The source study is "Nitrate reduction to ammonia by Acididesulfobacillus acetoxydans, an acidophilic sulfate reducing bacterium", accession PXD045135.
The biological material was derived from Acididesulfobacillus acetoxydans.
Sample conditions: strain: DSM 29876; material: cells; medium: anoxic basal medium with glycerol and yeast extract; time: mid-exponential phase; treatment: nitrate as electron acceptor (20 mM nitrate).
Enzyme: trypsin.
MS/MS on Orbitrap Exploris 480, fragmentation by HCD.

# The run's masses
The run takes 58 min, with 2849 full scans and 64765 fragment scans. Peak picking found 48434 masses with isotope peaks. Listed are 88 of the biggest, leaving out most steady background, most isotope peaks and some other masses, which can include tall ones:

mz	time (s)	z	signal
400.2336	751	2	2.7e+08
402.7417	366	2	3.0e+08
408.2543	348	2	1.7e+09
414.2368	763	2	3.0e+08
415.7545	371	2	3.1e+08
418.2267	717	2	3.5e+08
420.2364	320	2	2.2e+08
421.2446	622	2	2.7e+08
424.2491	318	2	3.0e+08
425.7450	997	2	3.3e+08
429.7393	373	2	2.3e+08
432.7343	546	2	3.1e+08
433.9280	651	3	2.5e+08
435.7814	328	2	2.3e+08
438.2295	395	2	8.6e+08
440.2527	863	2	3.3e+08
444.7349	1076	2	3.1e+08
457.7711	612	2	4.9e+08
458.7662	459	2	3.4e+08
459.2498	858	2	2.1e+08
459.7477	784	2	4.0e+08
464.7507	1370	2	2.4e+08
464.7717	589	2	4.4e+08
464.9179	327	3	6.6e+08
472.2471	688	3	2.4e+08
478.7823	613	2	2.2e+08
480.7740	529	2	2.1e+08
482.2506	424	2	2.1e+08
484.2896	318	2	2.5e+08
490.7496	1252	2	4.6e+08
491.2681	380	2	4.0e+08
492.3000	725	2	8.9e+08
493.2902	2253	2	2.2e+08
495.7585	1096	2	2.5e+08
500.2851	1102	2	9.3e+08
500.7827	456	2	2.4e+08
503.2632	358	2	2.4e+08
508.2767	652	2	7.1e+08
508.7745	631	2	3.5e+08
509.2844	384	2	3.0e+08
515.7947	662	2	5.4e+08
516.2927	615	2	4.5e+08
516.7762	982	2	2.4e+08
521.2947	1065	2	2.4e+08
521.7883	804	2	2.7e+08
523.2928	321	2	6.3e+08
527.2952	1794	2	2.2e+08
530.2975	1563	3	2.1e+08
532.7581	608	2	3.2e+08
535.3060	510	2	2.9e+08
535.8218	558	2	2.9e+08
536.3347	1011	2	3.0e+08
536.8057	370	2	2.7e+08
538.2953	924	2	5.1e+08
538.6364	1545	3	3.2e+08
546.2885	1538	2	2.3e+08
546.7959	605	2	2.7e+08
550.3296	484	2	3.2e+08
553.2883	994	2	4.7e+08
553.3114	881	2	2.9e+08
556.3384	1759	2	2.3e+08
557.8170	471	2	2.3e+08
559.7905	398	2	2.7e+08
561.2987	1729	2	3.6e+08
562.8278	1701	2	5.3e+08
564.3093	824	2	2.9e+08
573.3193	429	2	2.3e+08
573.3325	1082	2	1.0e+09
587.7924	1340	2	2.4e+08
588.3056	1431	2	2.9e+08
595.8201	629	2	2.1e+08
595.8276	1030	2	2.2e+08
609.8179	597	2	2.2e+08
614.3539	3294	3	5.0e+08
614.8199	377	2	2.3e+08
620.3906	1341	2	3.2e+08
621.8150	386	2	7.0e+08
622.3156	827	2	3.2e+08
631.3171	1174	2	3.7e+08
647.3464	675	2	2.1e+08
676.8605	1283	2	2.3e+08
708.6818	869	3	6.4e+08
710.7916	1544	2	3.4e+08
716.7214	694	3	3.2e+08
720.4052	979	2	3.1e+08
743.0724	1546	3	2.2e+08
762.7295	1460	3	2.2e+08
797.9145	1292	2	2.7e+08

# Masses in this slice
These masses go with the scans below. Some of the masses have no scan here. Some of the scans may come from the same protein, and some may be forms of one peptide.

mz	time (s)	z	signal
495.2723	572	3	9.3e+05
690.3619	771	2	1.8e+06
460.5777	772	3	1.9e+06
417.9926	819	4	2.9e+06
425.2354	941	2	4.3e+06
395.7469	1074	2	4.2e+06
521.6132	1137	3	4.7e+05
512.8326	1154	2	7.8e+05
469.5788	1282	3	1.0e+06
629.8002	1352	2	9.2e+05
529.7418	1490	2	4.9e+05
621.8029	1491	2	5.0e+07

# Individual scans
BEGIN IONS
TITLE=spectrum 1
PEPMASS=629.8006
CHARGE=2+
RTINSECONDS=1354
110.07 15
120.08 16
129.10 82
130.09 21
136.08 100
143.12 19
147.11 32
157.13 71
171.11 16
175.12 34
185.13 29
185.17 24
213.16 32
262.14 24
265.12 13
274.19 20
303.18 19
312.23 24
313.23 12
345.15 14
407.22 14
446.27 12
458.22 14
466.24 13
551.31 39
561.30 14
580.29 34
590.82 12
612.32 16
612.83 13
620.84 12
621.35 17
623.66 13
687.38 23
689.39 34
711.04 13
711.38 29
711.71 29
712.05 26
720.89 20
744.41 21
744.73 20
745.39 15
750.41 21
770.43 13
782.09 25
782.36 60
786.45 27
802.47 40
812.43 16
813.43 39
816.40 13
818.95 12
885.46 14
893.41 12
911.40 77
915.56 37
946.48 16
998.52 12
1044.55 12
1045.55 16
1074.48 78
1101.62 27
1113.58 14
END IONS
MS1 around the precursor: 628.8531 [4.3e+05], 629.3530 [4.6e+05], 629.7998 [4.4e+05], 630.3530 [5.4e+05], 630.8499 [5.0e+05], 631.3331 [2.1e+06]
Interpreted peaks:
m/z 175.12: y1+ +R
m/z 303.18: y2+ +Q
m/z 466.24: y3+ +Y
m/z 580.29: y4+ +N
m/z 782.36: y5+ +W[+15.9949]
m/z 911.40: y6+ +E
m/z 1074.48: y7+ +Y
m/z 185.13: b2+ +AL
m/z 893.41: y6-H2O+
m/z 157.13: a2+
m/z 136.08: immonium Y
Candidate: ALYEW[+15.9949]NYQR (prob. 90%)
Source protein: ATPase associated with various cellular activities AAA 5 (DEACI_0222, A0A8S0X701)

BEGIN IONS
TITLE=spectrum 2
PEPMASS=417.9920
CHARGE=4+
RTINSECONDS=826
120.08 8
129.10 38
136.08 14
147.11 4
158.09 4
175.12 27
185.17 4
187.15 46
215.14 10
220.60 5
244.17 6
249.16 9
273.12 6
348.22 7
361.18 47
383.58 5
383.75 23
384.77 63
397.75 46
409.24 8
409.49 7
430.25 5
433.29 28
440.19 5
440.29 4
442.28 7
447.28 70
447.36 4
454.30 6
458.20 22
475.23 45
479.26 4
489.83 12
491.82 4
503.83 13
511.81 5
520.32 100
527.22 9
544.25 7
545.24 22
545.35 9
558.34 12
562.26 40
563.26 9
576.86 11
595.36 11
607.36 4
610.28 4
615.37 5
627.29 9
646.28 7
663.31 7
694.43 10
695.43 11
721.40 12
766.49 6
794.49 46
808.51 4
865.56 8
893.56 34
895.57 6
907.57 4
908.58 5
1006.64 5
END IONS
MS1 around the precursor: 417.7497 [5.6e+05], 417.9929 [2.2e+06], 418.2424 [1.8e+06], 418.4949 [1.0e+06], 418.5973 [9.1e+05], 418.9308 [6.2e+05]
Interpreted peaks:
m/z 175.12: y1+ +R
m/z 361.18: y3+ +GE
m/z 475.23: y4+ +N
m/z 562.26: y5+ +S
m/z 663.31: y6+ +T
m/z 695.43: b6+
m/z 348.22: b6++
m/z 794.49: b7+ +V
m/z 397.75: b7++
m/z 893.56: b8+ +V
m/z 447.28: b8++
m/z 1006.64: b9+ +L
m/z 503.83: b9++
m/z 158.09: y1-NH3+
m/z 458.20: y4-NH3+
m/z 544.25: y5-H2O+
m/z 545.24: y5-NH3+
m/z 273.12: y5-NH3++
m/z 646.28: y6-NH3+
m/z 545.35: b10-H2O++
m/z 766.49: a7+
m/z 187.15: int. LT-CO
m/z 215.14: int. LT
Candidate: AKERPLVVLTSNGER (prob. 99%)
Source protein: ATPase associated with various cellular activities AAA 5 (DEACI_0222, A0A8S0X701)

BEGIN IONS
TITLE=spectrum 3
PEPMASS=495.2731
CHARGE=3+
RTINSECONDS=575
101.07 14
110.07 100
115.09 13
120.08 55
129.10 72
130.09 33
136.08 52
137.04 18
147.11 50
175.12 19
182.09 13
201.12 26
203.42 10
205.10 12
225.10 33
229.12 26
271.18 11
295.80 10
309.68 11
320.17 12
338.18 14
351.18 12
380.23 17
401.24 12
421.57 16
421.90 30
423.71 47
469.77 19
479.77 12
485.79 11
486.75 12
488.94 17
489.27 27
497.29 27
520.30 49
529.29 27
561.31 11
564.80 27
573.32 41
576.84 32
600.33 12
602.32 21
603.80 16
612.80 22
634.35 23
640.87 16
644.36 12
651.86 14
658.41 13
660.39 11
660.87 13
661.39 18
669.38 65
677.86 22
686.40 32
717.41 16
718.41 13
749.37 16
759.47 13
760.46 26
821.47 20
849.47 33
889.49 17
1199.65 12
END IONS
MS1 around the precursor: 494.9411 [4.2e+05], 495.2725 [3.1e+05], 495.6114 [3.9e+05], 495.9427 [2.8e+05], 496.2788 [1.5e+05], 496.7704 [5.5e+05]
Interpreted peaks:
m/z 147.11: y1+ +K
m/z 497.29: y5+
m/z 634.35: y6+ +H
m/z 320.17: b2+ +YR
m/z 573.32: b5+ +PGV
m/z 686.40: b6+ +I
m/z 849.47: b7+ +Y
m/z 529.29: b9++ +HA
m/z 564.80: b10++ +A
m/z 1199.65: b11+ +A
m/z 129.10: y1-H2O+
m/z 130.09: y1-NH3+
m/z 338.18: y3-NH3+
m/z 651.86: y12-NH3++
m/z 669.38: b6-NH3+
m/z 821.47: a7+
m/z 488.94: p-H2O+++
m/z 489.27: p-NH3+++
m/z 110.07: immonium H
m/z 136.08: immonium Y
Candidate: YRPGVIYHAAAHK as its M+1 isotope (prob. 99%)
Source protein: Capsular polysaccharide biosynthesis protein CapD (DEACI_0264, A0A8S0W1N8)

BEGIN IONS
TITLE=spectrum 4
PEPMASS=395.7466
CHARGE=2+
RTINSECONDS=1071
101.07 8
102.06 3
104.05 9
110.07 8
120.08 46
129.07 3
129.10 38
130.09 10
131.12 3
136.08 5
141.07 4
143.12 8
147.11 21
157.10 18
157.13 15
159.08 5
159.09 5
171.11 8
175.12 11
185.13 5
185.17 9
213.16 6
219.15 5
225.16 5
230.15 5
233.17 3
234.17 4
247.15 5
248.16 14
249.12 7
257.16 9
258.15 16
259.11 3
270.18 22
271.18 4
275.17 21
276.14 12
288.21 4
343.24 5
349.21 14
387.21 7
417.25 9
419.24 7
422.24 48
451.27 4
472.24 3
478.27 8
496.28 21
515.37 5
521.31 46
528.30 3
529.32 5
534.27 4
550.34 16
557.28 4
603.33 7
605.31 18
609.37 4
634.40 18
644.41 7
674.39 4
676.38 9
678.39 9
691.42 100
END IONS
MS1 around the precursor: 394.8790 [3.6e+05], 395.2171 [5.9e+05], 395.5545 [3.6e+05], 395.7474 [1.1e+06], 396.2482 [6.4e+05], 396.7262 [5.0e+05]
Interpreted peaks:
m/z 147.11: y1+ +K
m/z 275.17: y2+ +Q
m/z 422.24: y3+ +F
m/z 521.31: y4+ +V
m/z 634.40: y5+ +I
m/z 691.42: y6+ +G
m/z 157.10: b2+ +VG
m/z 270.18: b3+ +I
m/z 130.09: y1-NH3+
m/z 257.16: y2-H2O+
m/z 258.15: y2-NH3+
m/z 674.39: y6-NH3+
m/z 129.10: a2+
m/z 143.12: int. GI-CO
m/z 171.11: int. GI
m/z 185.17: int. IV-CO
m/z 213.16: int. IV
m/z 219.15: int. VF-CO
m/z 247.15: int. VF
m/z 276.14: int. FQ
m/z 417.25: int. GIVF
m/z 101.07: immonium Q
m/z 120.08: immonium F
Candidate: VGIVFQK (prob. 99%)
Source protein: Capsular polysaccharide biosynthesis protein CapD (DEACI_0264, A0A8S0W1N8)

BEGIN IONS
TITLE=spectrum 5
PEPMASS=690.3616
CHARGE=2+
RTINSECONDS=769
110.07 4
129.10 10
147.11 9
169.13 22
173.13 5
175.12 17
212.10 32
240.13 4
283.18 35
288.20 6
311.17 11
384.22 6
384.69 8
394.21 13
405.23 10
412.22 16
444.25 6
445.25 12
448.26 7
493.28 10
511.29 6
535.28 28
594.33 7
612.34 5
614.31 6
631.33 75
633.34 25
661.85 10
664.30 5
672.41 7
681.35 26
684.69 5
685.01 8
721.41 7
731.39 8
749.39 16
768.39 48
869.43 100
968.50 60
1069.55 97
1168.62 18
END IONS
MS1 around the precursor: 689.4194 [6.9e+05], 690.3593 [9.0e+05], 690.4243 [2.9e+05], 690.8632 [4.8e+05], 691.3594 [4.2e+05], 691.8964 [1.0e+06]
Interpreted peaks:
m/z 175.12: y1+ +R
m/z 405.23: y3+ +MV
m/z 631.33: y5+ +PE
m/z 768.39: y6+ +H
m/z 384.69: y6++
m/z 869.43: y7+ +T
m/z 968.50: y8+ +V
m/z 1069.55: y9+ +T
m/z 535.28: y9++
m/z 1168.62: y10+ +V
m/z 633.34: y11++ +P
m/z 661.85: y12++ +G
m/z 212.10: b3+ +GGP
m/z 311.17: b4+ +V
m/z 412.22: b5+ +T
m/z 511.29: b6+ +V
m/z 612.34: b7+ +T
m/z 749.39: b8+ +H
m/z 394.21: b5-H2O+
m/z 493.28: b6-H2O+
m/z 594.33: b7-H2O+
m/z 731.39: b8-H2O+
m/z 283.18: a4+
m/z 721.41: a8+
m/z 681.35: p-H2O++
m/z 110.07: immonium H
Candidate: GGPVTVTHPEMVR (prob. 99%)
Source protein: Capsular polysaccharide biosynthesis protein CapD (DEACI_0264, A0A8S0W1N8)

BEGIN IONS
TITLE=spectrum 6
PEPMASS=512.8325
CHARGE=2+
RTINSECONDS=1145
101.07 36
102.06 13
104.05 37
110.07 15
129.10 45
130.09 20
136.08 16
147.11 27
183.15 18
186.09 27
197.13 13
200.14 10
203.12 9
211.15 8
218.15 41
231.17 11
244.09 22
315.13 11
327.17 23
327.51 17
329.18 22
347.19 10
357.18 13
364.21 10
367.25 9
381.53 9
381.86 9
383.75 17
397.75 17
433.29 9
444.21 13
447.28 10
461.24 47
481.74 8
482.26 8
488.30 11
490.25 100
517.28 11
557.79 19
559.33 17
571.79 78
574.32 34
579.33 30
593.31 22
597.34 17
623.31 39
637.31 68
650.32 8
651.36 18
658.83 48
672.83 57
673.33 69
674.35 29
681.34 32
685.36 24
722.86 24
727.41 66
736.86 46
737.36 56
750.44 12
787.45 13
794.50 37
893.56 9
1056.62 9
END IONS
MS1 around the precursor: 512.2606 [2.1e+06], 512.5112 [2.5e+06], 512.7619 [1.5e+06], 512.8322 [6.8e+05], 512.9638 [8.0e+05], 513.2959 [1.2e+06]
Interpreted peaks: none made
Candidate: unidentified

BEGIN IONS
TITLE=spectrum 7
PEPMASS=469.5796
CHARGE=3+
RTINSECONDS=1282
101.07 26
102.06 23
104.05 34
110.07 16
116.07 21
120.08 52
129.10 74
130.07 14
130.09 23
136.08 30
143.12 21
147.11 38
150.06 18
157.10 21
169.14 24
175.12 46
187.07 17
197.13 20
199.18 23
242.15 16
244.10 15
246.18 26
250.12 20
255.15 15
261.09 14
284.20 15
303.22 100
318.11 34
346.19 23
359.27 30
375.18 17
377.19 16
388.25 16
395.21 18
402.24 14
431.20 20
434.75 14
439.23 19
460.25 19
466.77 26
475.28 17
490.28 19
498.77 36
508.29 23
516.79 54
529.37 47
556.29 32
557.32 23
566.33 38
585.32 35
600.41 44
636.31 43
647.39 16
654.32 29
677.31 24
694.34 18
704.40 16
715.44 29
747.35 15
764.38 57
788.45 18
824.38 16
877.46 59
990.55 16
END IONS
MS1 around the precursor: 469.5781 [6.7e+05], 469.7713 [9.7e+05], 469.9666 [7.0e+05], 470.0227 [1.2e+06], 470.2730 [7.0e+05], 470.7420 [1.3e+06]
Interpreted peaks:
m/z 175.12: y1+ +R
m/z 303.22: y2+ +K
m/z 636.31: y5+ +SMD
m/z 764.38: y6+ +Q
m/z 877.46: y7+ +I
m/z 439.23: y7++
m/z 990.55: y8+ +I
m/z 157.10: b2+ +VG
m/z 747.35: y6-NH3+
m/z 129.10: a2+
m/z 318.11: int. GEM
m/z 431.20: int. GEMI
m/z 101.07: immonium Q
m/z 102.06: immonium E
m/z 104.05: immonium M
Candidate: VGEMIIQSMDKR (prob. 99%)
Source protein: Capsular polysaccharide biosynthesis protein CapD (DEACI_0264, A0A8S0W1N8)
Likely interfering peptide: EKHIPVVEQTDAGLLVK (4+), giving y1+ 147.11, y2+ 246.18, y3+ 359.27, b3+ 395.21, b4+ 508.29, y5+ 529.37, y6+ 600.41, y7+ 715.44

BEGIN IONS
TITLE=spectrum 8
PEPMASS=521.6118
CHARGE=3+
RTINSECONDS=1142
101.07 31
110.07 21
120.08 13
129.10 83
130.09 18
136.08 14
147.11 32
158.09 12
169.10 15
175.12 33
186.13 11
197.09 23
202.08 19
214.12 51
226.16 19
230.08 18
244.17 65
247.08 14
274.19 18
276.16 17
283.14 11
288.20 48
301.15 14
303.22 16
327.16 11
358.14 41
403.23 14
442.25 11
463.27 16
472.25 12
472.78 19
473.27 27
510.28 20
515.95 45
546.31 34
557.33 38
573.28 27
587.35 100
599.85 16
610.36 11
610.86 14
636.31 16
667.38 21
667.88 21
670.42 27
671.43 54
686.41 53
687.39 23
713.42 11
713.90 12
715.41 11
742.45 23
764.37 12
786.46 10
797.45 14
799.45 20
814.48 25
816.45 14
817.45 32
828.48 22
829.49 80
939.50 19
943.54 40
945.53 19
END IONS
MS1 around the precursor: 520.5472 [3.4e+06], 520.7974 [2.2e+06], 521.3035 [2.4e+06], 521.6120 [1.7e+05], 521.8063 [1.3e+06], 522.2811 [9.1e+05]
Compared with scan 7, the neutral mass is about 156.10 Da heavier. Shared peaks include that scan's y1+, y2+, y5+ and y6+.
Interpreted peaks:
m/z 175.12: y1+ +R
m/z 303.22: y2+ +K
m/z 636.31: y5+ +SMD
m/z 764.37: y6+ +Q
m/z 442.25: b4+
m/z 573.28: b5+ +M
m/z 799.45: b7+ +II
m/z 158.09: y1-NH3+
m/z 101.07: immonium Q
Candidate: RVGEMIIQSMDKR (prob. 90%)
Source protein: Capsular polysaccharide biosynthesis protein CapD (DEACI_0264, A0A8S0W1N8)

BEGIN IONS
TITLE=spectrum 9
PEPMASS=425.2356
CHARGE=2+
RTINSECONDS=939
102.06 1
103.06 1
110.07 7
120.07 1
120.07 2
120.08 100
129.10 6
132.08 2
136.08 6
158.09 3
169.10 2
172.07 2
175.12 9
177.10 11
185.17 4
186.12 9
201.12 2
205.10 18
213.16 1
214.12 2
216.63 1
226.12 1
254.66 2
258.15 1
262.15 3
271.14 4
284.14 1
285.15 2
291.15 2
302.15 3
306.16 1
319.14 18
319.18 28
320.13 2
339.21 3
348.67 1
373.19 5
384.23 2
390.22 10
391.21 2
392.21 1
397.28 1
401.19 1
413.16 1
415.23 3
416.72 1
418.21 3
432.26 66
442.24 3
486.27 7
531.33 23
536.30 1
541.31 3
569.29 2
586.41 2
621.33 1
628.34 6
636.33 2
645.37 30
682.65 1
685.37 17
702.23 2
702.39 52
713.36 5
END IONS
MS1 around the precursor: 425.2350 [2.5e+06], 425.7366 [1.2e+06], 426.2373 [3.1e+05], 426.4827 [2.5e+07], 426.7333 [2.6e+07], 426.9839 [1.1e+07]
Interpreted peaks:
m/z 175.12: y1+ +R
m/z 262.15: y2+ +S
m/z 319.18: y3+ +G
m/z 432.26: y4+ +L
m/z 216.63: y4++
m/z 531.33: y5+ +V
m/z 645.37: y6+ +N
m/z 702.39: y7+ +G
m/z 205.10: b2+ +FG
m/z 319.14: b3+ +N
m/z 418.21: b4+ +V
m/z 158.09: y1-NH3+
m/z 302.15: y3-NH3+
m/z 415.23: y4-NH3+
m/z 628.34: y6-NH3+
m/z 685.37: y7-NH3+
m/z 177.10: a2+
m/z 291.15: a3+
m/z 390.22: a4+
m/z 416.72: p-NH3++
m/z 172.07: int. GN
m/z 185.17: int. VL-CO
m/z 186.12: int. NV-CO
m/z 213.16: int. VL
m/z 214.12: int. NV
m/z 258.15: int. LGS
m/z 271.14: int. GNV
m/z 384.23: int. GNVL
m/z 120.08: immonium F
Candidate: FGNVLGSR (prob. 99%)
Source protein: Capsular polysaccharide biosynthesis protein CapD (DEACI_0264, A0A8S0W1N8)

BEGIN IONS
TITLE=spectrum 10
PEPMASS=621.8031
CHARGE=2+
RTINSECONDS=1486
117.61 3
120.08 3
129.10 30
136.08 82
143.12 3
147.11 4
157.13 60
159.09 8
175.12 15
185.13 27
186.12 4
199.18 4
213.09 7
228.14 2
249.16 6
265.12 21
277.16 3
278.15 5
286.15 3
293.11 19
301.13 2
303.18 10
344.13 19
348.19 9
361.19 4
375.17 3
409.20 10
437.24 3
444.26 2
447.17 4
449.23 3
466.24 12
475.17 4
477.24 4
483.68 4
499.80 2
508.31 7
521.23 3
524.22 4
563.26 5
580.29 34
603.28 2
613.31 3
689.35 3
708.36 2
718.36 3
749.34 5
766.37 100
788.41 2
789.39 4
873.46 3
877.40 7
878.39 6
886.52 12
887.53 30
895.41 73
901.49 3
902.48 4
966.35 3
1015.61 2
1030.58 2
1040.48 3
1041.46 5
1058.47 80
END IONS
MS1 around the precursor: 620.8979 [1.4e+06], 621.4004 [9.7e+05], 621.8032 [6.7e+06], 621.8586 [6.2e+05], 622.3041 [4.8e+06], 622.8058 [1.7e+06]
Compared with scan 1, the neutral mass is about 16.00 Da lighter. The peaks in common include that scan's b2+, y1+, y2+, y3+ and y4+. Moved by the same mass: scan 1's y5+ to 766.37, y6+ to 895.41, y7+ to 1058.47.
Interpreted peaks:
m/z 175.12: y1+ +R
m/z 303.18: y2+ +Q
m/z 466.24: y3+ +Y
m/z 580.29: y4+ +N
m/z 766.37: y5+ +W
m/z 895.41: y6+ +E
m/z 1058.47: y7+ +Y
m/z 185.13: b2+ +AL
m/z 348.19: b3+ +Y
m/z 477.24: b4+ +E
m/z 286.15: y2-NH3+
m/z 563.26: y4-NH3+
m/z 749.34: y5-NH3+
m/z 375.17: y5-NH3++
m/z 877.40: y6-H2O+
m/z 878.39: y6-NH3+
m/z 521.23: y7-NH3++
m/z 157.13: a2+
m/z 249.16: int. LY-CO
m/z 265.12: int. YE-CO
m/z 277.16: int. LY
m/z 293.11: int. YE
m/z 301.13: int. WN
m/z 136.08: immonium Y
m/z 159.09: immonium W
Candidate: ALYEWNYQR (prob. 99%)
Source protein: ATPase associated with various cellular activities AAA 5 (DEACI_0222, A0A8S0X701)

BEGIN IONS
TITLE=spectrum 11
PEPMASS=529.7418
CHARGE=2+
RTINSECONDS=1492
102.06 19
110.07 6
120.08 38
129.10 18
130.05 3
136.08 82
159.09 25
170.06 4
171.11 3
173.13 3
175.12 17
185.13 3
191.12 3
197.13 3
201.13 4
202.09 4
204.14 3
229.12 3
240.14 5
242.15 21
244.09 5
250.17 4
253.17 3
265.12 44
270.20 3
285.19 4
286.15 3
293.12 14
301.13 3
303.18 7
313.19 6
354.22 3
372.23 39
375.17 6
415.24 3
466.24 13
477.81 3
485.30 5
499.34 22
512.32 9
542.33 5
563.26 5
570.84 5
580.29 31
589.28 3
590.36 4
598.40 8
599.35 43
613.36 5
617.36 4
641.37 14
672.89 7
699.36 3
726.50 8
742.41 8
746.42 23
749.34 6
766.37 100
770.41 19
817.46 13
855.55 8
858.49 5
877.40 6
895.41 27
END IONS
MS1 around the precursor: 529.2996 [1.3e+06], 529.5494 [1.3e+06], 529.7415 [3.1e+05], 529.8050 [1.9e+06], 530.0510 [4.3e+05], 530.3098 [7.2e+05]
Compared with scan 10, the neutral mass is about 184.12 Da lighter. The two peak together, so the shorter may have broken off the longer in the ion source. The peaks in common include that scan's y1+, y2+, y3+, y4+, y5+ and y6+. Shifted by that mass: scan 10's b4+ to 293.12 (b2+ here).
Interpreted peaks:
m/z 175.12: y1+ +R
m/z 303.18: y2+ +Q
m/z 466.24: y3+ +Y
m/z 580.29: y4+ +N
m/z 766.37: y5+ +W
m/z 895.41: y6+ +E
m/z 293.12: b2+ +YE
m/z 286.15: y2-NH3+
m/z 563.26: y4-NH3+
m/z 749.34: y5-NH3+
m/z 375.17: y5-NH3++
m/z 877.40: y6-H2O+
m/z 265.12: a2+
m/z 301.13: int. WN
m/z 102.06: immonium E
m/z 136.08: immonium Y
m/z 159.09: immonium W
Candidate: YEWNYQR (prob. 99%)
Source protein: ATPase associated with various cellular activities AAA 5 (DEACI_0222, A0A8S0X701)

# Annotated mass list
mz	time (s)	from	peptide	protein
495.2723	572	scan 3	YRPGVIYHAAAHK as its M+1 isotope	Capsular polysaccharide biosynthesis protein CapD (A0A8S0W1N8)
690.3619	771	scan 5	GGPVTVTHPEMVR	Capsular polysaccharide biosynthesis protein CapD (A0A8S0W1N8)
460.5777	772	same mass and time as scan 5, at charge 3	GGPVTVTHPEMVR	Capsular polysaccharide biosynthesis protein CapD (A0A8S0W1N8)
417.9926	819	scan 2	AKERPLVVLTSNGER	ATPase associated with various cellular activities AAA 5 (A0A8S0X701)
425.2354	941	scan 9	FGNVLGSR	Capsular polysaccharide biosynthesis protein CapD (A0A8S0W1N8)
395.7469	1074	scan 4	VGIVFQK	Capsular polysaccharide biosynthesis protein CapD (A0A8S0W1N8)
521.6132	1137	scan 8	RVGEMIIQSMDKR	Capsular polysaccharide biosynthesis protein CapD (A0A8S0W1N8)
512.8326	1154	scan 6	unassigned	-
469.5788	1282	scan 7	VGEMIIQSMDKR	Capsular polysaccharide biosynthesis protein CapD (A0A8S0W1N8)
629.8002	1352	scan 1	ALYEW[+15.9949]NYQR	ATPase associated with various cellular activities AAA 5 (A0A8S0X701)
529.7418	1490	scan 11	YEWNYQR	ATPase associated with various cellular activities AAA 5 (A0A8S0X701)
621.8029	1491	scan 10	ALYEWNYQR	ATPase associated with various cellular activities AAA 5 (A0A8S0X701)

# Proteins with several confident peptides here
- Scans 1, 2, 10 and 11: 3 peptides of ATPase associated with various cellular activities AAA 5 (DEACI_0222, A0A8S0X701). These scans cover residues 76-84 and 159-173 of its 315 residues.
- Scans 3, 4, 5, 7, 8 and 9: 6 peptides of Capsular polysaccharide biosynthesis protein CapD (DEACI_0264, A0A8S0W1N8). These scans cover residues 347-366, 421-433, 443-450 and 464-476 of its 623 residues.